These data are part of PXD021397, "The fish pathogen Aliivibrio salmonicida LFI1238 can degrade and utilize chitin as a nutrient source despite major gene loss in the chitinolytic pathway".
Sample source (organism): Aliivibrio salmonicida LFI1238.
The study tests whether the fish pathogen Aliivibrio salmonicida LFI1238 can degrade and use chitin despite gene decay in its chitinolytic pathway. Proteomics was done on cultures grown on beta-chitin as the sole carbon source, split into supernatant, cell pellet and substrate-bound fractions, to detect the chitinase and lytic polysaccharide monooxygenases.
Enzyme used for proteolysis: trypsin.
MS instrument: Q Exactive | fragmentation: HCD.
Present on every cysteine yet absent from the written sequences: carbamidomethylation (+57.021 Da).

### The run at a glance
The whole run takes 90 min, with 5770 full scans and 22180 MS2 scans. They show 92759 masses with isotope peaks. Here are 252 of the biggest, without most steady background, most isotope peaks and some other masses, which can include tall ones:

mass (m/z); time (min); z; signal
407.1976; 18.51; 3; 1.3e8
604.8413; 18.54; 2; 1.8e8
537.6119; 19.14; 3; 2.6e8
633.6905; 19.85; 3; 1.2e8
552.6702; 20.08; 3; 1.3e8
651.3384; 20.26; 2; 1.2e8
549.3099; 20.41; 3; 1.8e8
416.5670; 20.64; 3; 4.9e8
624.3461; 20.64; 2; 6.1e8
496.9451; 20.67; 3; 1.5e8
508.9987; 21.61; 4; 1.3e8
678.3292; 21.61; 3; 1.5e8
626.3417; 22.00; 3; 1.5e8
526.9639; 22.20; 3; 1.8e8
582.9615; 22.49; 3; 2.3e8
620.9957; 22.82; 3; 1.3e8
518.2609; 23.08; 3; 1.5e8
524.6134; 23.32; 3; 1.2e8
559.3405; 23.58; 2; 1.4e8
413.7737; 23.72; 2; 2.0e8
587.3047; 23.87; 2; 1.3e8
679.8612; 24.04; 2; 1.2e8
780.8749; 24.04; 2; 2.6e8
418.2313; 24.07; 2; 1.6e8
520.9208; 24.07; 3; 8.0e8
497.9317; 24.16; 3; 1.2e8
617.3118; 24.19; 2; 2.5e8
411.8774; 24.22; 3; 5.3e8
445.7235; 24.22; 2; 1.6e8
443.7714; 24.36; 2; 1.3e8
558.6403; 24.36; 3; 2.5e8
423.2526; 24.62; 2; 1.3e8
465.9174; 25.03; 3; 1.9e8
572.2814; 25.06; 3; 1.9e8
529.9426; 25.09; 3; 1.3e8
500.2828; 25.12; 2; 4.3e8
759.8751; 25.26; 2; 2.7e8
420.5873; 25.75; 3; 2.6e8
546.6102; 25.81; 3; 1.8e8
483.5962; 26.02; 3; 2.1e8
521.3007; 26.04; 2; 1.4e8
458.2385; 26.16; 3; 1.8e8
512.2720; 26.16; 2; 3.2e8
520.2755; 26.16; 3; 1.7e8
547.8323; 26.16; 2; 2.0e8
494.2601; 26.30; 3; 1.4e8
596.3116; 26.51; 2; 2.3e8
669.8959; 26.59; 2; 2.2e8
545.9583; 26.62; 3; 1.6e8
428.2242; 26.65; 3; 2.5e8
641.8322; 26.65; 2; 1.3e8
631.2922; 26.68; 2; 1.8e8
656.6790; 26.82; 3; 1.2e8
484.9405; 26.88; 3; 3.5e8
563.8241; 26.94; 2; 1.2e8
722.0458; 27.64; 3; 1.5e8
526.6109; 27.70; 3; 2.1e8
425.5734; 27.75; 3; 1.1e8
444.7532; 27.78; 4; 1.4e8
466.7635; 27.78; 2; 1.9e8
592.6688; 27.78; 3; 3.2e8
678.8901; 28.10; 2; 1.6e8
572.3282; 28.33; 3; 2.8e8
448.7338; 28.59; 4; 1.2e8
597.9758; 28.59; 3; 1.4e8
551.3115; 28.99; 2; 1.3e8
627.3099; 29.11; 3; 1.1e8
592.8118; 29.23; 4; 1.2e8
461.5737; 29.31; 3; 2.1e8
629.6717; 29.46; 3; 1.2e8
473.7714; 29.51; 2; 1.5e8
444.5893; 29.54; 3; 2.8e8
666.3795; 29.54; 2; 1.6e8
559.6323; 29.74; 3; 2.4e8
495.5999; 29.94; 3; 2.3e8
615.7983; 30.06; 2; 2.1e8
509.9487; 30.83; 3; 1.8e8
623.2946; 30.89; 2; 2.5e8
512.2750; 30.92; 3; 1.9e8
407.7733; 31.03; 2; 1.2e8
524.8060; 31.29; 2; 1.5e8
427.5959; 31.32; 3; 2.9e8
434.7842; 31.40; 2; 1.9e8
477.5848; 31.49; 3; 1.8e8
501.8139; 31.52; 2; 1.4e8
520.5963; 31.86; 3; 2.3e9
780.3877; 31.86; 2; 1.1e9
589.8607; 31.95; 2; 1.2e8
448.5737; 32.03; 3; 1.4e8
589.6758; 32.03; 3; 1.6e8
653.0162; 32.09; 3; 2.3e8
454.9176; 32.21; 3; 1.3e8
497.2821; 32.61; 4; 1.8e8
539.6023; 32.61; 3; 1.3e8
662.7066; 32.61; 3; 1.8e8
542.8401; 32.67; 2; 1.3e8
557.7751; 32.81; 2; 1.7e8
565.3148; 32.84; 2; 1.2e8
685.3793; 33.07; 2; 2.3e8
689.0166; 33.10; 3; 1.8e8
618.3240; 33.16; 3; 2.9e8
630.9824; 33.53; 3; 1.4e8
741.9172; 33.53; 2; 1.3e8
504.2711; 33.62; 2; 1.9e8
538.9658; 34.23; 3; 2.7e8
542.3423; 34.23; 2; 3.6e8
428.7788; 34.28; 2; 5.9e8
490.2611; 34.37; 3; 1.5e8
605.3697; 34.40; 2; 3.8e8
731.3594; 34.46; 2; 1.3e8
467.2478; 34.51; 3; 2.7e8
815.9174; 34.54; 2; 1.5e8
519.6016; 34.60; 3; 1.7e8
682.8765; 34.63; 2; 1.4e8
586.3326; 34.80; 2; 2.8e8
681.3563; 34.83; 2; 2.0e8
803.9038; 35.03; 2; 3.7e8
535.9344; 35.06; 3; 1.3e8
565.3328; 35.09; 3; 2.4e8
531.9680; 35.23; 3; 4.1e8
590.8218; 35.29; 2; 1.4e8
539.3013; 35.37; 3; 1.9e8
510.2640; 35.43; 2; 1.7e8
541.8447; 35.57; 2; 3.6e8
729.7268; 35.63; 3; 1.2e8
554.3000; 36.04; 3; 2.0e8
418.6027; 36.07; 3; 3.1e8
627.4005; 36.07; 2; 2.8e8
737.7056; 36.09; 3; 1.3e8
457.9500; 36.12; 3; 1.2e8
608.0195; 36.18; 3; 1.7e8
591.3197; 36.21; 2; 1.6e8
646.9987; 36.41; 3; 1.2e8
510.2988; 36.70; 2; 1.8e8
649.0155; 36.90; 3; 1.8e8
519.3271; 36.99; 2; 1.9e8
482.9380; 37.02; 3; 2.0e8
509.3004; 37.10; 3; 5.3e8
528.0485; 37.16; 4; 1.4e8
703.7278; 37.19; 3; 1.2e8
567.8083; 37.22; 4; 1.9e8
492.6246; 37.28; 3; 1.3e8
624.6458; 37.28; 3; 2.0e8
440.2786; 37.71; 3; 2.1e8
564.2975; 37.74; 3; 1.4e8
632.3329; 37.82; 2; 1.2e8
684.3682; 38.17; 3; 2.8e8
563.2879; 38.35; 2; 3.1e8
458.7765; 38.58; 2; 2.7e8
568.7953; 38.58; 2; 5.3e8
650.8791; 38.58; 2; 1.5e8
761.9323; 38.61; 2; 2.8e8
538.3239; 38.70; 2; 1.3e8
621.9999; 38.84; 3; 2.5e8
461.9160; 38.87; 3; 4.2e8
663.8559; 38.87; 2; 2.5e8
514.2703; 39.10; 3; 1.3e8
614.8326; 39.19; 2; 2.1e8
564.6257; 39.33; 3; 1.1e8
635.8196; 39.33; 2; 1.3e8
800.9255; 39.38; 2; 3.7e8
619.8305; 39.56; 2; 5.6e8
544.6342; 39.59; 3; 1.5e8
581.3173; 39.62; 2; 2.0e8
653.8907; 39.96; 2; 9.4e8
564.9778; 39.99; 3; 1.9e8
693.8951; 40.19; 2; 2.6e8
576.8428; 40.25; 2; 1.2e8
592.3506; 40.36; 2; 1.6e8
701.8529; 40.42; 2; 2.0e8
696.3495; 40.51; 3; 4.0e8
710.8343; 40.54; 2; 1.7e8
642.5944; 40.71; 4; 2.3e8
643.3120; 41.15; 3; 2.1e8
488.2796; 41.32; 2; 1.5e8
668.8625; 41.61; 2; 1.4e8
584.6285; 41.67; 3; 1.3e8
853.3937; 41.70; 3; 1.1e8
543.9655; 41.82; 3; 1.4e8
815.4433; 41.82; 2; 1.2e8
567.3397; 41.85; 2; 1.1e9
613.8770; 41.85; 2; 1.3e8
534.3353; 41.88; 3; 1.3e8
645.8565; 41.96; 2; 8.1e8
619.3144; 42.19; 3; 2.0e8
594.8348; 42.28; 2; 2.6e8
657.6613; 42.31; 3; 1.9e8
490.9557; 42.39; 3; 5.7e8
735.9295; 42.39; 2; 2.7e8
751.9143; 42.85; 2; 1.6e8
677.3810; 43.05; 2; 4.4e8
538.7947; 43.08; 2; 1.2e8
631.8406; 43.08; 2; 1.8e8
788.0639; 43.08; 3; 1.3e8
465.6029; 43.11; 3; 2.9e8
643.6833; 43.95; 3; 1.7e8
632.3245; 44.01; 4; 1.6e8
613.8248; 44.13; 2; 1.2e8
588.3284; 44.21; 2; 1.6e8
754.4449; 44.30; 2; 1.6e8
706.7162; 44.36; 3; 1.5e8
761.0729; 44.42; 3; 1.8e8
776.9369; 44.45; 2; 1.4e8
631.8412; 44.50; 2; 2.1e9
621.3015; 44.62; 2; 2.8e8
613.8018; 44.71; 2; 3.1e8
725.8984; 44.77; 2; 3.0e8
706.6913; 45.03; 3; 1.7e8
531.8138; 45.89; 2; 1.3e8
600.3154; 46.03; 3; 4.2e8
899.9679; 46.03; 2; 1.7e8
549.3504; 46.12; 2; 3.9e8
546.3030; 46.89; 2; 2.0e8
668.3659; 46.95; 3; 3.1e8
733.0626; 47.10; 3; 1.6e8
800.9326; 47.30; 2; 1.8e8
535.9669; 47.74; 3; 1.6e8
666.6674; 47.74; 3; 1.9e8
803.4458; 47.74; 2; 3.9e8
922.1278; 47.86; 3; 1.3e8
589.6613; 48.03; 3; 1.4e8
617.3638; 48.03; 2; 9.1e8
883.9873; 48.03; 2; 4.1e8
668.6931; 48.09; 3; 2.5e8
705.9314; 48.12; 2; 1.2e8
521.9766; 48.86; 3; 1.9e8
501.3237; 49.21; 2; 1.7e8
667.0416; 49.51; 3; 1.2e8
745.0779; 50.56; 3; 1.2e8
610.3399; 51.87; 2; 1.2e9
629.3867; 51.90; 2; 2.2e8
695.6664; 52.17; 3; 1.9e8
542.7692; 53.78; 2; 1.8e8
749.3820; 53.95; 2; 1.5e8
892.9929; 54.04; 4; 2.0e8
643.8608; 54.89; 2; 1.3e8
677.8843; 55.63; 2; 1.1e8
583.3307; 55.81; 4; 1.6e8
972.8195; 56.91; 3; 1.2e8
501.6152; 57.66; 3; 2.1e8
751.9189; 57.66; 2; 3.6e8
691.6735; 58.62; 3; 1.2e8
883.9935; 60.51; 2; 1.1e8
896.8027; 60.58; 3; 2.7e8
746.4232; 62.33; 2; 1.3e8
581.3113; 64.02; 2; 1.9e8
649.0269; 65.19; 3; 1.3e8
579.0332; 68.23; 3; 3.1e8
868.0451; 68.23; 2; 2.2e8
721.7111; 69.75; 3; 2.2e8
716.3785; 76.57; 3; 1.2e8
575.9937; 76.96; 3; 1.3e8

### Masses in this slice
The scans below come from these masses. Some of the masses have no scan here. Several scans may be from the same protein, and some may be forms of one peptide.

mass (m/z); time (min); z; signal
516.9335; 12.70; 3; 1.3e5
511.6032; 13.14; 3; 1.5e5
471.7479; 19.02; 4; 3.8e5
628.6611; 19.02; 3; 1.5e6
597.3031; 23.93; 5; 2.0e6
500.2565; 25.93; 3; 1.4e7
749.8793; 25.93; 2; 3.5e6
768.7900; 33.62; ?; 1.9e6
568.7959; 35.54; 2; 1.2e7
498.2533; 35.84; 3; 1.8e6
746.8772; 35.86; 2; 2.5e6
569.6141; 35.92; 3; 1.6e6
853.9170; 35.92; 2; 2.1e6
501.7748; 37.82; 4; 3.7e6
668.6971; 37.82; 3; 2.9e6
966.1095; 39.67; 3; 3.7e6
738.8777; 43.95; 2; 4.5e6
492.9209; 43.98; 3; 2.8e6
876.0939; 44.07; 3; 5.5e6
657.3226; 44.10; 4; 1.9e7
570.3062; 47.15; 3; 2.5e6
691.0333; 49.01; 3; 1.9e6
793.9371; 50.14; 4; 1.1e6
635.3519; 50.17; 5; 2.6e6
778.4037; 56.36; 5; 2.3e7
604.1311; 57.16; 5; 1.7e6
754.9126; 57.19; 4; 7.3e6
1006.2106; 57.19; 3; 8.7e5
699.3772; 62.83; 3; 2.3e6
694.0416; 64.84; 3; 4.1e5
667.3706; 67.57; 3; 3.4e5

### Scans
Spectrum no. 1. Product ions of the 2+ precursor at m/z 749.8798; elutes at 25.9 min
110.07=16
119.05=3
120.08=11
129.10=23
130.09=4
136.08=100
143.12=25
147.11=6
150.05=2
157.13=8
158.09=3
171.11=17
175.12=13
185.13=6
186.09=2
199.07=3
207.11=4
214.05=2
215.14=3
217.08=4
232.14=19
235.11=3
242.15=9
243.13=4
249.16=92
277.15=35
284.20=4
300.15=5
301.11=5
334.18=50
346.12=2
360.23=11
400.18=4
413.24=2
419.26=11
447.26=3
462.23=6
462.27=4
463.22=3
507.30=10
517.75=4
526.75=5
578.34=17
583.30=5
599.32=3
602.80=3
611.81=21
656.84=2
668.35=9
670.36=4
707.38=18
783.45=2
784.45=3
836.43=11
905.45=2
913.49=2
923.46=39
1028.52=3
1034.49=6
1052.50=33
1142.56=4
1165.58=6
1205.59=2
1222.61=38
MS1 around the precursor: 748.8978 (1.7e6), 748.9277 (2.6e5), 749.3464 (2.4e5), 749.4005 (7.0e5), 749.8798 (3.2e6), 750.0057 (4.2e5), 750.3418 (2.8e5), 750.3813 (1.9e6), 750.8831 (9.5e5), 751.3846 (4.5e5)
Peak labels: y1 +R 175.12, y2 +G 232.14, y3 +K 360.23, y4 +F 507.30, y5 +A 578.34, y6 +E 707.38, y7 +E 836.43, y8 +S 923.46, y8++ 462.23, y9 +E 1052.50, y9++ 526.75, y10 +L 1165.58, y10++ 583.30, y11 +G 1222.61, y11++ 611.81, y12++ +L 668.35, b2 +YL 277.15, b3 +G 334.18, b4 +L 447.26, y1-NH3 158.09, y8-H2O 905.45, y9-H2O 1034.49, y9-H2O++ 517.75, y11-H2O++ 602.80, a2 249.16, a4 419.26, int. LG-CO 143.12, int. LG 171.11, int. ES-H2O 199.07, int. LE-CO 215.14, int. ES 217.08, int. LE 243.13, int. LGL 284.20, int. GLE 300.15, int. ESE 346.12, int. LGLE 413.24, immonium F 120.08, immonium Y 136.08
Likeliest peptide: YLGLESEEAFKGR, probability 99%
Protein: Thioredoxin reductase (trxB, B6ENM9)
Likely co-fragmented peptide: ALGLNDELAHSSIR, charge 2, m/z 748.40; its peaks: b2 185.13, b3 242.15, y4 462.27, y5 599.32, y6 670.36, y7 783.45

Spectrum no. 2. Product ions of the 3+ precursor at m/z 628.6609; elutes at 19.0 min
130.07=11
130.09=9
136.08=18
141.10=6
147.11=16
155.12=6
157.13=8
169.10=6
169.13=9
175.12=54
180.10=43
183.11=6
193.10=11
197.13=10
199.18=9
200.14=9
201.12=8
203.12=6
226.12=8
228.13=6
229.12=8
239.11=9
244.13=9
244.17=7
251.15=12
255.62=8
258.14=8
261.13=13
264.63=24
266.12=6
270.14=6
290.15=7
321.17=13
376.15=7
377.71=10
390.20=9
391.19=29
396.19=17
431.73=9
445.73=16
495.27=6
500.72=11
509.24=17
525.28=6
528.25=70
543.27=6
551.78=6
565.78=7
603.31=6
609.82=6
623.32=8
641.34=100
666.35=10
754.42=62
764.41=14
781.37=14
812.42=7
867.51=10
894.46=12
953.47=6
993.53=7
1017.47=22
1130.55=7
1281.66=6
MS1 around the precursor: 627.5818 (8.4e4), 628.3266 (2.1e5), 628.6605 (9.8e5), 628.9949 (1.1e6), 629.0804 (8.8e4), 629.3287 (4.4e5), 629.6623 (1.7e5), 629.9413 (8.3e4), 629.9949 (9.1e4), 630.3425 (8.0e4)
Peak labels: y1 +R 175.12, y2 +D 290.15, y3 +T 391.19, y4 +H 528.25, y4++ 264.63, y5 +L 641.34, y5++ 321.17, y6 +I 754.42, y6++ 377.71, y7 +I 867.51, y11 1281.66, y14++ +DKV 812.42, b2 +LM[Oxidation] 261.13, b3 +D 376.15, b5 +KV 603.31, b9 1017.47, b9++ 509.24, b10 +I 1130.55, b10++ 565.78, y4-H2O++ 255.62, y5-H2O 623.32, b2-CH4SO 197.13, b9-CH4SO 953.47, b9-NH3++ 500.72, int. NI-CO 200.14, int. VE-CO 201.12, int. NI 228.13, int. VE 229.12, int. HT 239.11, int. DK 244.13, int. LH 251.15
Likeliest peptide: LM[Oxidation]DKVENGNIILHTDR, probability 99%
Protein: Thioredoxin reductase (trxB, B6ENM9)

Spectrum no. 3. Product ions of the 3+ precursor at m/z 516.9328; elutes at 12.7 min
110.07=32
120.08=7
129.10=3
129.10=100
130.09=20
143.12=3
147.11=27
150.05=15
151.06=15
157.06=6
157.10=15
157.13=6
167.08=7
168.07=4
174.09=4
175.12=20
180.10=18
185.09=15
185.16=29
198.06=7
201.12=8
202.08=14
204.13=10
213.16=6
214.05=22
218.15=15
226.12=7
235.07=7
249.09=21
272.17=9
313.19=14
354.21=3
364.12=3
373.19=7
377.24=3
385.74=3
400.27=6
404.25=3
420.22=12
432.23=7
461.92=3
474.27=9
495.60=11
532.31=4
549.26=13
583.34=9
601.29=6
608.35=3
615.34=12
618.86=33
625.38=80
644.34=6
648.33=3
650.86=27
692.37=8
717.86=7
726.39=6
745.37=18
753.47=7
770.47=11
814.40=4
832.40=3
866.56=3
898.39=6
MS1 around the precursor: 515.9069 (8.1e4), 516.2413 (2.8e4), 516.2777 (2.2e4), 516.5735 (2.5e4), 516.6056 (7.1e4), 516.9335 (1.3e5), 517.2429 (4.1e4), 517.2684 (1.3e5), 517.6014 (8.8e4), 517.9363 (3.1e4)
Peak labels: y1 +R 175.12, y2 +P 272.17, y3 +K 400.27, y5 +PQ 625.38, y5++ 313.19, y6 +K 753.47, y6++ 377.24, y7 +L 866.56, y10++ +SM[Oxidation]E 615.34, y11++ +A 650.86, b2 +TM[Oxidation] 249.09, y5-NH3 608.35, y10-CH4SO++ 583.34, y11-CH4SO++ 618.86, b2-CH4SO 185.09, parent-CH4SO+++ 495.60, int. KPQ 354.21, int. SM[Oxidation]E 364.12
Likeliest peptide: TM[Oxidation]ASM[Oxidation]ELKPQKPR, probability 99%
Protein: Chemotaxis protein (VSAL_I0386, B6ELK9)

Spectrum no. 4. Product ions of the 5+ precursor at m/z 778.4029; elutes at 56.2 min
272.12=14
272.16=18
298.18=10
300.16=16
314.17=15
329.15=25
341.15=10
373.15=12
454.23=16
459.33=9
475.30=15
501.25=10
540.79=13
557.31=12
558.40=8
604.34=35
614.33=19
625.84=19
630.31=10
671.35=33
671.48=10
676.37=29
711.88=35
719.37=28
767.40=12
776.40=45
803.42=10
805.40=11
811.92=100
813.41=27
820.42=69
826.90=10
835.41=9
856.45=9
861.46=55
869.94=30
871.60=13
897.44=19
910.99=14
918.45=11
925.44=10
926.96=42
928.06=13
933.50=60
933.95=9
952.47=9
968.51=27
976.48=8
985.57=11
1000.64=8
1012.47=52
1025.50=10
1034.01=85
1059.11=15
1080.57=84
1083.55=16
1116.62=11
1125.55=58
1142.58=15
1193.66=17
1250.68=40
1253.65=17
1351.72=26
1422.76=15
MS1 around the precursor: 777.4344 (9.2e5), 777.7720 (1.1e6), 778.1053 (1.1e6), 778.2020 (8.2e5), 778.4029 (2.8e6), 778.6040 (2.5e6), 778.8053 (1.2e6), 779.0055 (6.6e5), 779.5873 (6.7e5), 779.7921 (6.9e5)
Peak labels: nothing assigned
Likeliest peptide: unassigned
Several fragments fit a peptide of similar m/z: VDFDGAQLKENLESLLVALKK, charge 3, m/z 777.44; its peaks: y4 459.33, y5 558.40, y6 671.48, y8 871.60, y9 1000.64

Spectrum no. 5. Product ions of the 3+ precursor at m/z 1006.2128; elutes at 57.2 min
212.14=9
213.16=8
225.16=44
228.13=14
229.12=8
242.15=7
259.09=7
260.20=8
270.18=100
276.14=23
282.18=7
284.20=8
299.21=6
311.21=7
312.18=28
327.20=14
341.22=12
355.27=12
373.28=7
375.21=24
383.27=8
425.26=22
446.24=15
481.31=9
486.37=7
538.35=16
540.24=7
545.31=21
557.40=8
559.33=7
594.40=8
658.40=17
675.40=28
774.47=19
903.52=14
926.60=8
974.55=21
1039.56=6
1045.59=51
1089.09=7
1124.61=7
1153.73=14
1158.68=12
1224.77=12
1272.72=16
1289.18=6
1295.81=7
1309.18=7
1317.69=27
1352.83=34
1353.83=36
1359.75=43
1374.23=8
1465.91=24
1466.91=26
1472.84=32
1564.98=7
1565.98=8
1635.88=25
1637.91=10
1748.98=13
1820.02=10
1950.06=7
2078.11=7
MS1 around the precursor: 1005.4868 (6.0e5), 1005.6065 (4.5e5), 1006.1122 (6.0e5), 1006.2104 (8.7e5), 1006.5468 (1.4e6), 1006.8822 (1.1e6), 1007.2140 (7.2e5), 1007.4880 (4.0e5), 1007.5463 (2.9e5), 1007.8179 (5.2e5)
Peak labels: y2 +HR 312.18, y3 +I 425.26, y4 +L 538.35, y5 +H 675.40, y6 +V 774.47, y7 +E 903.52, y8 +A 974.55, y9 +A 1045.59, y10 +I 1158.68, y11 +N 1272.72, y12 +S 1359.75, y13 +L 1472.84, y15 +LY 1748.98, y16 +A 1820.02, y18 +EE 2078.11, y18++ 1039.56, y19++ +V 1089.09, y20++ +A 1124.61, y24++ 1289.18, y25++ +G 1317.69, y26++ +I 1374.23, b3 +VAV 270.18, b4 +I 383.27, y25-NH3++ 1309.18, a4 355.27, int. VI 213.16, int. NI 228.13, int. VE 229.12, int. EE 259.09, int. AVI 284.20, int. VIGG 327.20, int. AVIG 341.22
Likeliest peptide: VAVIGGGNTAVEEALYLSNIAAEVHLIHR, probability 99%
Protein: Thioredoxin reductase (trxB, B6ENM9)

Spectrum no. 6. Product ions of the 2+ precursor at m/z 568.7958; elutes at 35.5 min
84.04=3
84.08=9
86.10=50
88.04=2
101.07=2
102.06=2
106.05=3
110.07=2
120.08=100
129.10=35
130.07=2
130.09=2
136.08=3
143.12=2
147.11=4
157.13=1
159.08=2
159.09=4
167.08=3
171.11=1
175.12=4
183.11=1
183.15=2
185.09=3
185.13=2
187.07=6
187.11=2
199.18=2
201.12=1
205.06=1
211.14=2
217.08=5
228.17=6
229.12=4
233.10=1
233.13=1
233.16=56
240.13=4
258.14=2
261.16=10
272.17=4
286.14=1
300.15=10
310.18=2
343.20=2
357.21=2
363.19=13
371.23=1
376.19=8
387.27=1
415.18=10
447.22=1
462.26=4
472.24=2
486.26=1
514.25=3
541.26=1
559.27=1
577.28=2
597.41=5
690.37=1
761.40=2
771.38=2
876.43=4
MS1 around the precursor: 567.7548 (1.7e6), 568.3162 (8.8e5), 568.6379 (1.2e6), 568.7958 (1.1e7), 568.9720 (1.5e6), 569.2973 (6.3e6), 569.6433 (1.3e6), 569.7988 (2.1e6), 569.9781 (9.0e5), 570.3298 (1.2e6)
Peak labels: y1 +S 106.05, y3 +KE 363.19, y4 +V 462.26, y5 +D 577.28, y6 +L 690.37, y7 +A 761.40, y8 +D 876.43, b2 +FL 261.16, b3 +D 376.19, b4 +A 447.22, y1-H2O 88.04, y2-H2O 217.08, y5-H2O 559.27, y9-H2O++ 486.26, a2 233.16, int. AL-CO 157.13, int. DA-CO 159.08, int. AL 185.13, int. DA 187.07, int. LD-CO 201.12, int. VK 228.17, int. LD 229.12, int. KE-H2O 240.13, int. KE 258.14, int. LDA 300.15, int. DVK 343.20, int. VKE 357.21, int. DALD 415.18, int. DVKE 472.24, immonium E-H2O 84.04, immonium K-NH3 84.08, immonium L/I 86.10, immonium E 102.06, immonium F 120.08
Likeliest peptide: FLDALDVKES, probability 99%
Protein: Thioredoxin reductase (trxB, B6ENM9)

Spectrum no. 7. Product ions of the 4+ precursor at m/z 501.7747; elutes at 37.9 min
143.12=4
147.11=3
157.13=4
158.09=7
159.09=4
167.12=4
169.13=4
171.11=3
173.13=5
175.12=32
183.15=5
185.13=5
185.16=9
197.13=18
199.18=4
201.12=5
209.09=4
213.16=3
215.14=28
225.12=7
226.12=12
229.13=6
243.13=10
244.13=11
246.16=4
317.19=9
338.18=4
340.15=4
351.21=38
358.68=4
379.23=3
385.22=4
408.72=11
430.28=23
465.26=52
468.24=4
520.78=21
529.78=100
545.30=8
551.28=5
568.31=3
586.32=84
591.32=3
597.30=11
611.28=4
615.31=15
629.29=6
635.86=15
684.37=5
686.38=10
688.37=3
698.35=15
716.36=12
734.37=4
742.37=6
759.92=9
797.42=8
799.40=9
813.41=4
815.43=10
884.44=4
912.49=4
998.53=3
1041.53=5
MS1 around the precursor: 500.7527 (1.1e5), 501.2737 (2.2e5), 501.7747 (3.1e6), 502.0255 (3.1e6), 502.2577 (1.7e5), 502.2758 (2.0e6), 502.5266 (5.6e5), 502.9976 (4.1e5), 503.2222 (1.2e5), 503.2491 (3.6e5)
Peak labels: y1 +R 175.12, y2 +A 246.16, y3 +A 317.19, y4 +L 430.28, y5 +D 545.30, y6++ +R 351.21, y7++ +D 408.72, y8++ +L 465.26, y9++ +E 529.78, y10++ +I 586.32, y11++ +V 635.86, y12++ +T 686.38, y13++ +F 759.92, b2 +EI 243.13, b6 734.37, y1-NH3 158.09, y2-NH3 229.13, y6-NH3 684.37, y7-NH3 799.40, y8-NH3 912.49, y9-NH3 1041.53, y9-H2O++ 520.78, b2-H2O 225.12, b3-H2O 340.15, b4-H2O 468.24, b5-H2O 615.31, b6-H2O 716.36, b6-H2O++ 358.68, b7-H2O 815.43, a2 215.14, int. LA-CO 157.13, int. TV-CO 173.13, int. LA 185.13, int. VI-CO 185.16, int. TV 201.12, int. VI 213.16, int. DK 244.13
Likeliest peptide: EIDKFTVIELDRDLAAR, probability 99%
Protein: Ribosomal RNA small subunit methyltransferase A (rsmA, B6EL48)

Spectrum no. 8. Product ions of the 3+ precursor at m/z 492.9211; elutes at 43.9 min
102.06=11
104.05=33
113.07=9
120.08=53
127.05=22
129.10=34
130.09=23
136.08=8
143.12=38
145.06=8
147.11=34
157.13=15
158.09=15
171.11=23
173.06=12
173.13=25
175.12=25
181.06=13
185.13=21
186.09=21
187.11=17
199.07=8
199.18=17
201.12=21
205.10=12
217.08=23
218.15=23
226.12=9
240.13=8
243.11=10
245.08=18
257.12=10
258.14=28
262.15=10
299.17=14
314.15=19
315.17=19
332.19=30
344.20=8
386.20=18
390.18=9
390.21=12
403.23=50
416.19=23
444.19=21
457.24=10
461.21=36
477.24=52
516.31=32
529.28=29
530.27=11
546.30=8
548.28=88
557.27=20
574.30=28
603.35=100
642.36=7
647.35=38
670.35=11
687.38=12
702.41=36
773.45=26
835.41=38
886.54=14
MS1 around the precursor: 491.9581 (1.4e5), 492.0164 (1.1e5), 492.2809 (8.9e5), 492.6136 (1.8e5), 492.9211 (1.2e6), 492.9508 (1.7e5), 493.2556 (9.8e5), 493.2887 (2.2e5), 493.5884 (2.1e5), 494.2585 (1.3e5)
Peak labels: y1 +R 175.12, y2 +S 262.15, y3 +Q 390.21, y4 +S 477.24, y5 +A 548.28, y6 +V 647.35, y8 +GM 835.41, b2 +GD 173.06, y1-NH3 158.09, y5-H2O 530.27, a2 145.06, int. SGL-H2O 240.13, int. SGL 258.14, int. VASQ 386.20, immonium M 104.05
Likeliest peptide: GDVSGLIGMVASQSR, probability 99%
Protein: Chemotaxis protein (VSAL_I0386, B6ELK9)

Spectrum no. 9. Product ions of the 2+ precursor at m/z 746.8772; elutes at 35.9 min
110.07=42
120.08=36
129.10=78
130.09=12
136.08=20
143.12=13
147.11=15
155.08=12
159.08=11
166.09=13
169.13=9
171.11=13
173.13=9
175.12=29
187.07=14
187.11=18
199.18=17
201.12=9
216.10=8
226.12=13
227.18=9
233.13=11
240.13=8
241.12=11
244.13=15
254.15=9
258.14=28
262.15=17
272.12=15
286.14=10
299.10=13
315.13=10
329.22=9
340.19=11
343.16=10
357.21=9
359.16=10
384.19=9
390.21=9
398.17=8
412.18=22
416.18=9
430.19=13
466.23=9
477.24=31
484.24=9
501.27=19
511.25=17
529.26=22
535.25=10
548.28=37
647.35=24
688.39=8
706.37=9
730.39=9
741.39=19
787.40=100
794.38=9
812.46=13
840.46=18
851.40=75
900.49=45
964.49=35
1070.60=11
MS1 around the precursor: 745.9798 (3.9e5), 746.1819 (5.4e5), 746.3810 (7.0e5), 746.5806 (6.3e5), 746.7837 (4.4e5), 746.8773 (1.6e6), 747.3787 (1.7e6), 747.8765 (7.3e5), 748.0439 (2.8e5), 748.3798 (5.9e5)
Relative to scan 8, the neutral mass is about 16.00 Da heavier. The peaks in common include scan 8's y1, y2, y3, y4, y5 and y6. Moved by the same mass: scan 8's y8 to 851.40.
Peak labels: y1 +R 175.12, y2 +S 262.15, y3 +Q 390.21, y4 +S 477.24, y5 +A 548.28, y6 +V 647.35, y7 +M[Oxidation] 794.38, y8 +G 851.40, y9 +I 964.49, b3 +GDV 272.12, b4 +S 359.16, b5 +G 416.18, b6 +L 529.26, y7-CH4SO 730.39, y8-CH4SO 787.40, y9-CH4SO 900.49, y11-CH4SO 1070.60, b5-H2O 398.17, b6-H2O 511.25, a3 244.13, a6 501.27, int. SGL-H2O 240.13, int. SGL 258.14, int. VSGL 357.21
Likeliest peptide: GDVSGLIGM[Oxidation]VASQSR, probability 99%
Protein: Chemotaxis protein (VSAL_I0386, B6ELK9)

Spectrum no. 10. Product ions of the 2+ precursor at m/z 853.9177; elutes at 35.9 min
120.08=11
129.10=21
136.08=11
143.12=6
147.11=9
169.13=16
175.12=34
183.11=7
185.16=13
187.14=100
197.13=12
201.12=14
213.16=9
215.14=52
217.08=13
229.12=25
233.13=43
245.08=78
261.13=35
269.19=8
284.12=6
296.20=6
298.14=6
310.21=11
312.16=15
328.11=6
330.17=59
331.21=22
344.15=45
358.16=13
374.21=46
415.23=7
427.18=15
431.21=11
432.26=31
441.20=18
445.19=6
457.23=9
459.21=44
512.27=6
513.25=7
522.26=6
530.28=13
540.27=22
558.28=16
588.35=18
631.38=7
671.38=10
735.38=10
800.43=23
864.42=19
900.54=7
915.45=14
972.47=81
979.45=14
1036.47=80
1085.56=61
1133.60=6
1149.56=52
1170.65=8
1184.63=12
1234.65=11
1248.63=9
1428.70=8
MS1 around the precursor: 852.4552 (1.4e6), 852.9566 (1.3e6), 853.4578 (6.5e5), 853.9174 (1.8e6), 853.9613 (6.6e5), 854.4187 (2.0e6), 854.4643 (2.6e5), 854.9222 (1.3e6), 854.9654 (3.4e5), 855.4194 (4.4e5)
Peak labels: y1 +R 175.12, y3 +GV 331.21, y4 +T 432.26, y6 +GV 588.35, y7 +M[Oxidation] 735.38, y8 +E 864.42, y9 +D 979.45, y10 +G 1036.47, y11 +L 1149.56, y12 +V 1248.63, b2 +TL 215.14, b3 +D 330.17, b4 +E 459.21, b5 +V 558.28, y4-NH3 415.23, y7-CH4SO 671.38, y8-CH4SO 800.43, y9-CH4SO 915.45, y10-CH4SO 972.47, y11-CH4SO 1085.56, y12-CH4SO 1184.63, y14-CH4SO 1428.70, b2-H2O 197.13, b3-H2O 312.16, b4-H2O 441.20, b5-H2O 540.27, a2 187.14, a4 431.21, a5 530.28, int. VT-H2O 183.11, int. VL-CO 185.16, int. VT 201.12, int. VL 213.16, int. DE-CO 217.08, int. LD 229.12, int. DE 245.08, int. DEV 344.15, int. LDE 358.16, int. LDEV 457.23
Likeliest peptide: TLDEVLGDEM[Oxidation]GVTGVR, probability 99%
Protein: Thioredoxin reductase (trxB, B6ENM9)

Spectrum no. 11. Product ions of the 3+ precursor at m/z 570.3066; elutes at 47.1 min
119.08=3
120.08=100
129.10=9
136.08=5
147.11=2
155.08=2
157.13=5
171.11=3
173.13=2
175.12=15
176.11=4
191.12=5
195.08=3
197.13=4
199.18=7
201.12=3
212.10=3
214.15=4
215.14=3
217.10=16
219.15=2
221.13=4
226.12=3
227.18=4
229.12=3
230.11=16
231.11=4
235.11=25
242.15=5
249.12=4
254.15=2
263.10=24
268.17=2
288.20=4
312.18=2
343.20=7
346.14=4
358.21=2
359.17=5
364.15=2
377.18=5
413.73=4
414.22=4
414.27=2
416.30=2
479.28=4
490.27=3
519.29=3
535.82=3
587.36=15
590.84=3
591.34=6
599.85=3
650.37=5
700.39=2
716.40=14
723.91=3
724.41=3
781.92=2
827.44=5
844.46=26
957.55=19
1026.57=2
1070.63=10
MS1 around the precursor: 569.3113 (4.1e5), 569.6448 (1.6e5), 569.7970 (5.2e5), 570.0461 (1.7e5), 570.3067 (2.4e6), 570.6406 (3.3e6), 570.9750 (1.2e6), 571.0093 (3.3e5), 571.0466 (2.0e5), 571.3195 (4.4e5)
Peak labels: y1 +R 175.12, y2 +L 288.20, y3 +K 416.30, y5 +GN 587.36, y6 +E 716.40, y7 +Q 844.46, y8 +I 957.55, y8++ 479.28, y9 +L 1070.63, y9++ 535.82, y10++ +Q 599.85, y11++ +T 650.37, y12++ +F 723.91, b2 +FD 263.10, y7-NH3 827.44, y7-H2O++ 413.73, y7-NH3++ 414.22, y10-H2O++ 590.84, y10-NH3++ 591.34, a2 235.11, int. LI-CO 199.18, int. TQ-H2O 212.10, int. QL-CO 214.15, int. FT-CO 221.13, int. LI 227.18, int. TQ 230.11, int. FT-H2O 231.11, int. QL 242.15, int. FT 249.12, int. TQL 343.20, int. DFT-H2O 346.14, int. FTQ-H2O 359.17, int. DFT 364.15, int. FTQ 377.18, int. FTQL 490.27, immonium F 120.08, y12++ isotope 724.41
Likeliest peptide: FDFTQLIQEGNKLR, probability 99%
Protein: Ribosomal RNA small subunit methyltransferase A (rsmA, B6EL48)

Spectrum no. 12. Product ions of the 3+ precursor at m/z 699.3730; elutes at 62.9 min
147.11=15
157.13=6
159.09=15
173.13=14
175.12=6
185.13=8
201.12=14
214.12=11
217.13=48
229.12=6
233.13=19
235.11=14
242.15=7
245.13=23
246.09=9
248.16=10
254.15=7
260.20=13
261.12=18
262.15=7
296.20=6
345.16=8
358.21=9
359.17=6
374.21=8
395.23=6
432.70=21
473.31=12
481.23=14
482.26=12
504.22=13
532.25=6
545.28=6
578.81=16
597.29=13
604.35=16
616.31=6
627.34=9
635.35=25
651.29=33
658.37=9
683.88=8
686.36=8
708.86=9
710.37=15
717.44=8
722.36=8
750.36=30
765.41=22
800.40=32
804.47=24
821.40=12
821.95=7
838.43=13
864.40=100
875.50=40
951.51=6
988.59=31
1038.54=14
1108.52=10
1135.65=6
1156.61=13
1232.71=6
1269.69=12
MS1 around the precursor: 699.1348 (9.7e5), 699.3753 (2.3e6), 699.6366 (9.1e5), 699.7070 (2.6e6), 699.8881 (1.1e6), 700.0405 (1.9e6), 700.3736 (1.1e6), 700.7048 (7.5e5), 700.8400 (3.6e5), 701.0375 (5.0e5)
Peak labels: y1 +K 147.11, y2 +L 260.20, y4 +NV 473.31, y5 +M 604.35, y6 +L 717.44, y7 +S 804.47, y8 +A 875.50, y9 +L 988.59, y10 +F 1135.65, y11 +P 1232.71, b4 504.22, b5 +F 651.29, b6 +V 750.36, b7 +N 864.40, b7++ 432.70, b8++ +P 481.23, b9 +F 1108.52, b6-CH4SO 686.36, b7-CH4SO 800.40, a6 722.36, int. LA-CO 157.13, int. SL-CO 173.13, int. LA 185.13, int. SL 201.12, int. VN 214.12, int. PF-CO 217.13, int. PF 245.13, int. MN 246.09, int. MNV 345.16, int. PFL 358.21, int. NPF 359.17
Likeliest peptide: M[Oxidation]RAEFVNPFLASLMNVLK, probability 99%
Protein: Chemotaxis protein (VSAL_I0386, B6ELK9)

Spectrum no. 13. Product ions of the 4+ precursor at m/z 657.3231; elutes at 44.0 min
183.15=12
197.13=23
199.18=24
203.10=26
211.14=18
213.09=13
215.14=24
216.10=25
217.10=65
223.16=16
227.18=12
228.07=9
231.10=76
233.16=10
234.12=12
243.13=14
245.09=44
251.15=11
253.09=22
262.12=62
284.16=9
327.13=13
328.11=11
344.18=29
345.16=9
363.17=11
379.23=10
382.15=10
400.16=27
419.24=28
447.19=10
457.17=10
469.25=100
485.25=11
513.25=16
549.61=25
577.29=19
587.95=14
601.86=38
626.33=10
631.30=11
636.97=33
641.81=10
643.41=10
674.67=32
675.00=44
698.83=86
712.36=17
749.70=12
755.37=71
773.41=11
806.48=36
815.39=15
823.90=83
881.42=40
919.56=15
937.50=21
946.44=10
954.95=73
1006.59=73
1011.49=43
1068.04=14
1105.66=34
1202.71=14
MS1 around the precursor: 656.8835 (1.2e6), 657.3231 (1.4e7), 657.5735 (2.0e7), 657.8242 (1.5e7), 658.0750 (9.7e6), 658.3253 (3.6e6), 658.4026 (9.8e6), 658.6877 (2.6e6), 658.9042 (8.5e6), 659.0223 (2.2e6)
Peak labels: y3 +PFR 419.24, y7 937.50, y7++ 469.25, y9++ +TD 577.29, y10++ +E 641.81, y11++ +N 698.83, y12++ +I 755.37, y13++ +H 823.90, y13+++ 549.61, y14++ +D 881.42, y14+++ 587.95, y15++ +F 954.95, y15+++ 636.97, y16++ +I 1011.49, y16+++ 674.67, y17++ +I 1068.04, y17+++ 712.36, b2 +FN 262.12, b3 +T 363.17, y6-NH3 773.41, y13-NH3++ 815.39, y15-NH3++ 946.44, b2-NH3 245.09, b3-H2O 345.16, a2 234.12, int. II-CO 199.18, int. TE-CO 203.10, int. TE-H2O 213.09, int. EI-CO 215.14, int. NT 216.10, int. HI-CO 223.16, int. II 227.18, int. TE 231.10, int. EI 243.13, int. HI 251.15, int. DH 253.09, int. TEI 344.18, int. FDH 400.16, int. IFDH 513.25, y16+++ isotope 675.00
Likeliest peptide: FNTEIIFDHINETDFSQRPFR, probability 99%
Protein: Thioredoxin reductase (trxB, B6ENM9)

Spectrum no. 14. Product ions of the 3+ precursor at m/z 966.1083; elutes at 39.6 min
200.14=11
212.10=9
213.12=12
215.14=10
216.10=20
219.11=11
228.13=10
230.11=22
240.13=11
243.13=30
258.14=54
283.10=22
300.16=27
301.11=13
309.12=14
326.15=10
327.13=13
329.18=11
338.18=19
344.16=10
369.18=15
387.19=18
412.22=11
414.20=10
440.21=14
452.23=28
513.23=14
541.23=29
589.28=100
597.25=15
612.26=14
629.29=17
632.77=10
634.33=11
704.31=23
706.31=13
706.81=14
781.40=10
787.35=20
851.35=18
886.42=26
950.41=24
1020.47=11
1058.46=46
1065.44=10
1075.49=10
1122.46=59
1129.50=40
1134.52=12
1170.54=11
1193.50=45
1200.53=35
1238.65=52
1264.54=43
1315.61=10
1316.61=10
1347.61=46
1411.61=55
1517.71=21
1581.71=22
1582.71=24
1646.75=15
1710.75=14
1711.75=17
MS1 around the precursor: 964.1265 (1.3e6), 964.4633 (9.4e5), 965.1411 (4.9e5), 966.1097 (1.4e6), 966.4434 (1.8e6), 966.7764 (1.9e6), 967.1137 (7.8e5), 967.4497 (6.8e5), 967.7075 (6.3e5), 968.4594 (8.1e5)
Peak labels: y2 +YR 338.18, y3 +N 452.23, y4 +H 589.28, y5 +D 704.31, y6 +M[Oxidation] 851.35, y7 +V 950.41, y8 +D 1065.44, y9 +G 1122.46, y10 +A 1193.50, y10++ 597.25, y11 +A 1264.54, y11++ 632.77, y12 +F 1411.61, y12++ 706.31, y14 +GI 1581.71, y15 +E 1710.75, y20++ 1134.52, b3 +SGL 258.14, b4 +E 387.19, b7 +GNA 629.29, b13 1315.61, y6-CH4SO 787.35, y7-CH4SO 886.42, y9-CH4SO 1058.46, y10-CH4SO 1129.50, y11-CH4SO 1200.53, y12-CH4SO 1347.61, y14-CH4SO 1517.71, y15-CH4SO 1646.75, y19-NH3++ 1075.49, b3-H2O 240.13, b4-H2O 369.18, b6-NH3 541.23, b7-NH3 612.26, int. NI-CO 200.14, int. TQ-H2O 212.10, int. LE-CO 215.14, int. TN 216.10, int. FA 219.11, int. NI 228.13, int. TQ 230.11, int. LE 243.13, int. EGN-H2O 283.10, int. GLE 300.16, int. EGN 301.11, int. QTN-H2O 326.15, int. TNI 329.18, int. QTN 344.16, int. LEGN 414.20, y12++ isotope 706.81, b13 isotope 1316.61, y14 isotope 1582.71, y15 isotope 1711.75
Likeliest peptide: SGLEGNATQTNIEGIFAAGDVM[Oxidation]DHNYR, probability 99%
Protein: Thioredoxin reductase (trxB, B6ENM9)

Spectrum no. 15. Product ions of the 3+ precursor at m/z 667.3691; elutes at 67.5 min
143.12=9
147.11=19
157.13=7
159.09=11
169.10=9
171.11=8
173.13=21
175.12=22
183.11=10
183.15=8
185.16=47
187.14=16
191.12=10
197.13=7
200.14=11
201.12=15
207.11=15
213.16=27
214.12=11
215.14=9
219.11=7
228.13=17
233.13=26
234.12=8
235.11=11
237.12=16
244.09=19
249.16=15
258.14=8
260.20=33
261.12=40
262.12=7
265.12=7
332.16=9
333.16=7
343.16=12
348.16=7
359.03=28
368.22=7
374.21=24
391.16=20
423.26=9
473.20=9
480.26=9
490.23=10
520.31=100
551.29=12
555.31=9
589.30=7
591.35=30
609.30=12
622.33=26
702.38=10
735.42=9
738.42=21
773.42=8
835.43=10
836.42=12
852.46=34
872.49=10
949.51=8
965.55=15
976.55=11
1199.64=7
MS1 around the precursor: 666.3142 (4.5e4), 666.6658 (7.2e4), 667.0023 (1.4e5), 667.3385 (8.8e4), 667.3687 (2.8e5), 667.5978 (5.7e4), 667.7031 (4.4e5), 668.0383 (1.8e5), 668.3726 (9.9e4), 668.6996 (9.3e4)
Peak labels: y1 +K 147.11, y2 +L 260.20, y3 +Y 423.26, y4 +P 520.31, y5 +A 591.35, y6 +F 738.42, y7 +N 852.46, y8 +L 965.55, y10 +AY 1199.64, b2 +LV 213.16, b5 +VNE 555.31, b6 +F 702.38, b8 +VA 872.49, y7-NH3 835.43, y14-NH3++ 836.42, a2 185.16, int. APY 332.16, int. NFA 333.16, int. VNE 343.16, int. PYL 374.21, int. NEF 391.16, int. VNEF 490.23
Likeliest peptide: LVVNEFVAYLNFAPYLK, probability 99%
Protein: Nucleoside permease (VSAL_I0616, B6ENG0)

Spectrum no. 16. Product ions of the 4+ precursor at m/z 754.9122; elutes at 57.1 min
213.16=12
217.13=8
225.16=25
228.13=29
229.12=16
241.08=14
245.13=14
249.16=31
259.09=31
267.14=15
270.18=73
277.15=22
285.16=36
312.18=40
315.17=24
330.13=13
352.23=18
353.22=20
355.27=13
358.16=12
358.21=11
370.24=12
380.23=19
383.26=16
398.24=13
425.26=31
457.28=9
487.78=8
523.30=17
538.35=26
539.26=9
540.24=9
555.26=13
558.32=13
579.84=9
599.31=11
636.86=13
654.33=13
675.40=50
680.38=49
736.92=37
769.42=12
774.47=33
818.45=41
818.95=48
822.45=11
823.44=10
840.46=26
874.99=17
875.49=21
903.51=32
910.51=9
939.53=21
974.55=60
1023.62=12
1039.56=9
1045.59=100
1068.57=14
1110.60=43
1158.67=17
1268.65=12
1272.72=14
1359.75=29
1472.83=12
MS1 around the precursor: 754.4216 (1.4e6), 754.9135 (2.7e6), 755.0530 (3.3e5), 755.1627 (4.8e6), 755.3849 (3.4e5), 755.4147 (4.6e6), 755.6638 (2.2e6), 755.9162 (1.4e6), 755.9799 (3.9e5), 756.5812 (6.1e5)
The same neutral mass as scan 5, at another charge and at about the same time. Recurring here: that scan's y7, y8, y9, y10, y11, y12, y13 and y18++.
Peak labels: y2 +HR 312.18, y3 +I 425.26, y4 +L 538.35, y5 +H 675.40, y6 +V 774.47, y7 +E 903.51, y8 +A 974.55, y8++ 487.78, y9 +A 1045.59, y9++ 523.30, y10 +I 1158.67, y10++ 579.84, y11 +N 1272.72, y11++ 636.86, y12 +S 1359.75, y12++ 680.38, y13 +L 1472.83, y13++ 736.92, y14++ +Y 818.45, y15++ +L 874.99, y16++ +A 910.51, y18++ +EE 1039.56, b3 +VAV 270.18, b4 +I 383.26, b9 769.42, b10 +A 840.46, b11 +V 939.53, b12 +E 1068.57, b14 +EA 1268.65, b10-H2O 822.45, b10-NH3 823.44, a4 355.27, int. VI 213.16, int. VE 229.12, int. EE-H2O 241.08, int. LY-CO 249.16, int. EE 259.09, int. LY 277.15, int. LSN 315.17, int. EEA 330.13, int. VEE 358.16, y14++ isotope 818.95, y15++ isotope 875.49
Likeliest peptide: VAVIGGGNTAVEEALYLSNIAAEVHLIHR, probability 99%
Protein: Thioredoxin reductase (trxB, B6ENM9)
Likely co-fragmented peptide: QVGIPFIVVFM[Oxidation]NK, charge 2, m/z 754.42; its peaks: b2 228.13, b3 285.16, b4 398.24, y4 555.26, y5 654.33, y9 1110.60

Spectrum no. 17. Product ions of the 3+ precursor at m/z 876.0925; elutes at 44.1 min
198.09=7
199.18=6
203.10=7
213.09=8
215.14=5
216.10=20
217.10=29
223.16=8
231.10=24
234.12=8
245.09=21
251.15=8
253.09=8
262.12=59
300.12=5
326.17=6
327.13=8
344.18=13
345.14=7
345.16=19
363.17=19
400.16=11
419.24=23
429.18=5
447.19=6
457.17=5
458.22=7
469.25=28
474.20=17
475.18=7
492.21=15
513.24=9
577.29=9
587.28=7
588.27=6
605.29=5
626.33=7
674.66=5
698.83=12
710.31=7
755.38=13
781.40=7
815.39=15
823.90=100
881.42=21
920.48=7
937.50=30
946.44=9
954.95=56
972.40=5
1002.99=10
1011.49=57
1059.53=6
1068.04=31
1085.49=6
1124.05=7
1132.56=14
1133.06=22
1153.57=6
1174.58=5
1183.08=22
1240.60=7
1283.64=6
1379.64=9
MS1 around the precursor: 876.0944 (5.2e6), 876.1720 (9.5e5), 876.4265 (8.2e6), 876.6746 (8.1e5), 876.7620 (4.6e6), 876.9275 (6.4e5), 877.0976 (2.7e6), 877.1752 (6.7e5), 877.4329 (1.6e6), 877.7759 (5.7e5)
The same neutral mass as scan 13, in a different charge state and at about the same time. The peaks in common include that scan's y9++, y11++, y12++, y13++, y14++, y15++, y16++ and y17++.
Peak labels: y3 +PFR 419.24, y7 937.50, y7++ 469.25, y9 +TD 1153.57, y9++ 577.29, y11++ +NE 698.83, y12++ +I 755.38, y13++ +H 823.90, y14++ +D 881.42, y15++ +F 954.95, y16++ +I 1011.49, y17++ +I 1068.04, y18++ +E 1132.56, y19++ +T 1183.08, b2 +FN 262.12, b3 +T 363.17, b4 +E 492.21, b5 +I 605.29, y7-NH3 920.48, y11-NH3 1379.64, y13-NH3++ 815.39, y15-NH3++ 946.44, y16-NH3++ 1002.99, y17-NH3++ 1059.53, y18-NH3++ 1124.05, y19-NH3++ 1174.58, b2-NH3 245.09, b3-H2O 345.16, b4-H2O 474.20, b4-NH3 475.18, b5-H2O 587.28, b5-NH3 588.27, a2 234.12, int. NT-H2O 198.09, int. TE-CO 203.10, int. TE-H2O 213.09, int. NT 216.10, int. HI-CO 223.16, int. TE 231.10, int. HI 251.15, int. DH 253.09, int. TEI-H2O 326.17, int. NTE-H2O 327.13, int. TEI 344.18, int. NTE 345.14, int. FDH 400.16, int. NTEI 458.22, int. IFDH 513.24, y18++ isotope 1133.06
Likeliest peptide: FNTEIIFDHINETDFSQRPFR, probability 99%
Protein: Thioredoxin reductase (trxB, B6ENM9)

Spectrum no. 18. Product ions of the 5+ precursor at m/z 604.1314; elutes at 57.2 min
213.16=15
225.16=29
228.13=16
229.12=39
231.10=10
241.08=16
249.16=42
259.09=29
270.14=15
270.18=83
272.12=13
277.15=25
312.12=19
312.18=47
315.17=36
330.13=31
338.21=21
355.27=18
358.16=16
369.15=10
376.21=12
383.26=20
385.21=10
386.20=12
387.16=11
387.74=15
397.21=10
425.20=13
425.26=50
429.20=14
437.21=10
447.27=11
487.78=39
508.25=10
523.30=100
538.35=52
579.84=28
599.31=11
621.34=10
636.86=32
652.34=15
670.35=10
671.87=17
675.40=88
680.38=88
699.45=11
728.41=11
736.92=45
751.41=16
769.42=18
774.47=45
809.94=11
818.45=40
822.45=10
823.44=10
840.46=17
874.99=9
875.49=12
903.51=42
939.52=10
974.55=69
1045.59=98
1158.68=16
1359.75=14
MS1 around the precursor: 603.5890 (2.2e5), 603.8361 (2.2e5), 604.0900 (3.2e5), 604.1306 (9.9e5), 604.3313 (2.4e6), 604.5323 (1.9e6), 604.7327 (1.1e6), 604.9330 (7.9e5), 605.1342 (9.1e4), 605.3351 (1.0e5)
Same neutral mass as scan 16, at another charge and at about the same time. Recurring here: scan 16's y10, y10++, y11++, y12, y12++, y13++, y14++ and y15++.
Peak labels: y2 +HR 312.18, y3 +I 425.26, y4 +L 538.35, y5 +H 675.40, y5++ 338.21, y6 +V 774.47, y6++ 387.74, y7 +E 903.51, y8 +A 974.55, y8++ 487.78, y9 +A 1045.59, y9++ 523.30, y10 +I 1158.68, y10++ 579.84, y11++ +N 636.86, y12 +S 1359.75, y12++ 680.38, y13++ +L 736.92, y14++ +Y 818.45, y15++ +L 874.99, b3 +VAV 270.18, b4 +I 383.26, b9 769.42, b10 +A 840.46, b11 +V 939.52, y12-NH3++ 671.87, y14-NH3++ 809.94, b9-H2O 751.41, b10-H2O 822.45, a4 355.27, int. VI 213.16, int. NI 228.13, int. VE 229.12, int. EE-CO 231.10, int. EE-H2O 241.08, int. LY-CO 249.16, int. EE 259.09, int. AAE 272.12, int. LY 277.15, int. EEA-H2O 312.12, int. LSN 315.17, int. EEA 330.13, int. VEE 358.16, int. IAAE 385.21, int. NTAV 386.20, int. AVEE 429.20, int. AEVH 437.21, y15++ isotope 875.49
Likeliest peptide: VAVIGGGNTAVEEALYLSNIAAEVHLIHR, probability 99%
Protein: Thioredoxin reductase (trxB, B6ENM9)

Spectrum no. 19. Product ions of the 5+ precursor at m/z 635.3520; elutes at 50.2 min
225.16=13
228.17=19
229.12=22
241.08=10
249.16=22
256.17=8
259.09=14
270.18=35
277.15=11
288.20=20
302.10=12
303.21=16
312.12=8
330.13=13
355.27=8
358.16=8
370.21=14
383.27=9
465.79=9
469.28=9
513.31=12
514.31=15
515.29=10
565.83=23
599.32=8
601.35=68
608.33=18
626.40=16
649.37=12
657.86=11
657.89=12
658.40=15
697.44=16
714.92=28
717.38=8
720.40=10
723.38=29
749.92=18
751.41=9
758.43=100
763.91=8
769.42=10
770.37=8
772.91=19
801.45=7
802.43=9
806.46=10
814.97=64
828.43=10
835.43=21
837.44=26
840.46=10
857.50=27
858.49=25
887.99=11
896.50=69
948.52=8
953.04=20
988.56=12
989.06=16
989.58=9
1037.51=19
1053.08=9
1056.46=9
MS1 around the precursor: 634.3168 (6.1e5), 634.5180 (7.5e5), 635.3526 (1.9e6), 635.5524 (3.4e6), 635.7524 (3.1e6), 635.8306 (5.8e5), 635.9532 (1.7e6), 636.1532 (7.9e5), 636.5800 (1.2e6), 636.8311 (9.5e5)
Compared with scan 18, this peptide measures about 156.10 Da heavier. Recurring here: scan 18's b3, b4, b9 and b10. Shifted by that mass, divided by the ion's charge: that scan's y6++ to 465.79 (y7++ here), y8++ to 565.83 (y9++ here), y9++ to 601.35 (y10++ here), y10++ to 657.89 (y11++ here), y11++ to 714.92 (y12++ here).
Peak labels: y7++ 465.79, y9++ +AE 565.83, y10++ +A 601.35, y11++ +I 657.89, y12++ +N 714.92, y13++ +S 758.43, y14++ +L 814.97, y15++ +Y 896.50, y16++ +L 953.04, y17++ +A 988.56, y18++ +E 1053.08, b3 +VAV 270.18, b4 +I 383.27, b9 769.42, b10 +A 840.46, y13-NH3++ 749.92, y14-NH3++ 806.46, y15-NH3++ 887.99, b9-H2O 751.41, a4 355.27, int. VE 229.12, int. EE-H2O 241.08, int. LY-CO 249.16, int. IAA 256.17, int. EE 259.09, int. LY 277.15, int. EEA-H2O 312.12, int. EEA 330.13, int. VEE 358.16, int. NIAA 370.21, y11++ isotope 658.40, y17++ isotope 989.06
Likeliest peptide: VAVIGGGNTAVEEALYLSNIAAEVHLIHRR, probability 99%
Protein: Thioredoxin reductase (trxB, B6ENM9)
Likely co-fragmented peptide: RAATILAEQLDAFVDLR, charge 3, m/z 634.69; its peaks: y2 288.20, b5 513.31, b6 626.40, y5 649.37, b7 697.44, y6 720.40, y7 835.43, y8 948.52

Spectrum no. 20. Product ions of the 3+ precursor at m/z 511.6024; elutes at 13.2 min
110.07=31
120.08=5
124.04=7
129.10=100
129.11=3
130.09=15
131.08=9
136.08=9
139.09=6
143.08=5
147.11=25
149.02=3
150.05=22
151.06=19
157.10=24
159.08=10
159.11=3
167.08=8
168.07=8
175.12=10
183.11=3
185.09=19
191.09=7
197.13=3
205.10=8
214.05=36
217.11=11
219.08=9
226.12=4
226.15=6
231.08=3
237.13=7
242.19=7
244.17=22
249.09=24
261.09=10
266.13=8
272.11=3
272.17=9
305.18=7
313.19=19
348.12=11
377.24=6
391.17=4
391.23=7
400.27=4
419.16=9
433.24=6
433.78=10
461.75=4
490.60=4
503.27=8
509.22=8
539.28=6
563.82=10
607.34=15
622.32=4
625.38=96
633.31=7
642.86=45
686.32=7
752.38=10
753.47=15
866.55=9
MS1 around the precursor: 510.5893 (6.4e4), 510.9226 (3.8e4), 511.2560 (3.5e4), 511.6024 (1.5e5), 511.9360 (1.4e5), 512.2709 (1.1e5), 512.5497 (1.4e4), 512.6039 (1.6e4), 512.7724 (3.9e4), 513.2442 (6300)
Against scan 3, this peptide measures about 15.99 Da lighter. Recurring here: that scan's y1, y2, y3, y5, y5++, y6, y6++ and y7. Moved by the same mass, divided by the ion's charge: scan 3's y10++ to 607.34, y11++ to 642.86.
Peak labels: y1 +R 175.12, y2 +P 272.17, y3 +K 400.27, y5 +PQ 625.38, y5++ 313.19, y6 +K 753.47, y6++ 377.24, y7 +L 866.55, y7++ 433.78, y9++ +ME 563.82, y10++ +S 607.34, y11++ +A 642.86, b2 +TM[Oxidation] 249.09, b2-CH4SO 185.09, b2-H2O 231.08, int. SME 348.12, int. ASME 419.16
Likeliest peptide: TM[Oxidation]ASMELKPQKPR, probability 99%
Protein: Chemotaxis protein (VSAL_I0386, B6ELK9)
Likely co-fragmented peptide: AGHVHTQIM[Oxidation]AYSAK, charge 3, m/z 510.59; its peaks: y1 147.11, b3 266.13, y3 305.18, y5 539.28, y6 686.32

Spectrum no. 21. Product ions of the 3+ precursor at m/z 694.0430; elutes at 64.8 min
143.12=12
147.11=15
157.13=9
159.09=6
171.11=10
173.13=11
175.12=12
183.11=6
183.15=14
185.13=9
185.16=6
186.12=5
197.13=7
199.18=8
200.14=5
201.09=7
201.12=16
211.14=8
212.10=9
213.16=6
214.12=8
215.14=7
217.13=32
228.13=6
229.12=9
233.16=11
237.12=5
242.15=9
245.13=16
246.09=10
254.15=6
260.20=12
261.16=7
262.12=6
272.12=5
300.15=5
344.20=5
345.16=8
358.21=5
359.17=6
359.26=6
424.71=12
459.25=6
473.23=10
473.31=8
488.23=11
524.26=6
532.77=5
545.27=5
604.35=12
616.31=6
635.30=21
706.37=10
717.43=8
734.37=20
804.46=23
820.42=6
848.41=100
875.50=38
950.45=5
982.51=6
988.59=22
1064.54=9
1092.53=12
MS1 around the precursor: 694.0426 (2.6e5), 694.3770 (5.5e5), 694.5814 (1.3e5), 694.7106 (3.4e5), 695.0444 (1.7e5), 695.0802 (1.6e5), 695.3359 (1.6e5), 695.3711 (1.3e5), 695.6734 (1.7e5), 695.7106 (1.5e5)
Relative to scan 12, the neutral mass is about 15.99 Da lighter. The peaks in common include that scan's y1, y2, y4, y5, y6, y7, y8 and y9. Moved by the same mass, divided by the ion's charge: scan 12's b4 to 488.23, b5 to 635.30, b6 to 734.37, b7 to 848.41, b7++ to 424.71.
Peak labels: y1 +K 147.11, y2 +L 260.20, y3 +V 359.26, y4 +N 473.31, y5 +M 604.35, y6 +L 717.43, y7 +S 804.46, y8 +A 875.50, y9 +L 988.59, b4 488.23, b5 +F 635.30, b6 +V 734.37, b7 +N 848.41, b7++ 424.71, b8++ +P 473.23, b9 +F 1092.53, b6-NH3++ 359.17, a6 706.37, a7 820.42, a9 1064.54, int. LA-CO 157.13, int. SL-CO 173.13, int. SL-H2O 183.11, int. LA 185.13, int. VL-CO 185.16, int. VN-CO 186.12, int. AE 201.09, int. SL 201.12, int. NP 212.10, int. VL 213.16, int. VN 214.12, int. PF-CO 217.13, int. FL-CO 233.16, int. PF 245.13, int. MN 246.09, int. FL 261.16, int. MNV 345.16, int. PFL 358.21
Likeliest peptide: MRAEFVNPFLASLMNVLK, probability 99%
Protein: Chemotaxis protein (VSAL_I0386, B6ELK9)

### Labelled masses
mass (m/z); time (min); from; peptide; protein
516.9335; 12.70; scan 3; TM[Oxidation]ASM[Oxidation]ELKPQKPR; Chemotaxis protein (B6ELK9)
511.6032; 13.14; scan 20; TM[Oxidation]ASMELKPQKPR; Chemotaxis protein (B6ELK9)
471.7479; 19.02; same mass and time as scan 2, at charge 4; LM[Oxidation]DKVENGNIILHTDR; trxB
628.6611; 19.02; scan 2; LM[Oxidation]DKVENGNIILHTDR; trxB
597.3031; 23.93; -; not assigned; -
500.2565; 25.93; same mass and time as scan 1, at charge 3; YLGLESEEAFKGR; trxB
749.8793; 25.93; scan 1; YLGLESEEAFKGR; trxB
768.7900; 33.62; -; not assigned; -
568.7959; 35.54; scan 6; FLDALDVKES; trxB
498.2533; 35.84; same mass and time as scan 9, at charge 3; GDVSGLIGM[Oxidation]VASQSR; Chemotaxis protein (B6ELK9)
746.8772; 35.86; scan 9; GDVSGLIGM[Oxidation]VASQSR; Chemotaxis protein (B6ELK9)
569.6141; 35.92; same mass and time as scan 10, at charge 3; TLDEVLGDEM[Oxidation]GVTGVR; trxB
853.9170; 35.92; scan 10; TLDEVLGDEM[Oxidation]GVTGVR; trxB
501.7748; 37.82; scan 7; EIDKFTVIELDRDLAAR; rsmA
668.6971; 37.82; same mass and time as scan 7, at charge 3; EIDKFTVIELDRDLAAR; rsmA
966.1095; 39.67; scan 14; SGLEGNATQTNIEGIFAAGDVM[Oxidation]DHNYR; trxB
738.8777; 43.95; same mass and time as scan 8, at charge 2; GDVSGLIGMVASQSR; Chemotaxis protein (B6ELK9)
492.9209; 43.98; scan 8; GDVSGLIGMVASQSR; Chemotaxis protein (B6ELK9)
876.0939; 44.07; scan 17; FNTEIIFDHINETDFSQRPFR; trxB
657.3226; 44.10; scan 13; FNTEIIFDHINETDFSQRPFR; trxB
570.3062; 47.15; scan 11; FDFTQLIQEGNKLR; rsmA
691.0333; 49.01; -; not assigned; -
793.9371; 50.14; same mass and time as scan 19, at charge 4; VAVIGGGNTAVEEALYLSNIAAEVHLIHRR; trxB
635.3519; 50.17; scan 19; VAVIGGGNTAVEEALYLSNIAAEVHLIHRR; trxB
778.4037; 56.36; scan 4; not assigned; -
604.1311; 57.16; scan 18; VAVIGGGNTAVEEALYLSNIAAEVHLIHR; trxB
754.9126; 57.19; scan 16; VAVIGGGNTAVEEALYLSNIAAEVHLIHR; trxB
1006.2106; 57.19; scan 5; VAVIGGGNTAVEEALYLSNIAAEVHLIHR; trxB
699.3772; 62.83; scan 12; M[Oxidation]RAEFVNPFLASLMNVLK; Chemotaxis protein (B6ELK9)
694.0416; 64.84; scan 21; MRAEFVNPFLASLMNVLK; Chemotaxis protein (B6ELK9)
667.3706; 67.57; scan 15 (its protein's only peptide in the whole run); LVVNEFVAYLNFAPYLK; Nucleoside permease (B6ENG0) (rests on one peptide)

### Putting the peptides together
- Scans 1, 2, 5, 6, 10, 13, 14, 16, 17, 18 and 19: 8 peptides of Thioredoxin reductase (trxB, B6ENM9). These scans cover residues 76-96, 119-131, 149-178, 191-222, 267-293 and 312-321 of its 321 residues.
- Scans 3, 8, 9, 12, 20 and 21: 3 peptides of Chemotaxis protein (VSAL_I0386, B6ELK9). These scans cover residues 1-31 and 40-54 of its 164 residues.
- Scans 7 and 11: 2 peptides of Ribosomal RNA small subunit methyltransferase A (rsmA, B6EL48). These scans cover residues 60-76 and 97-110 of its 277 residues.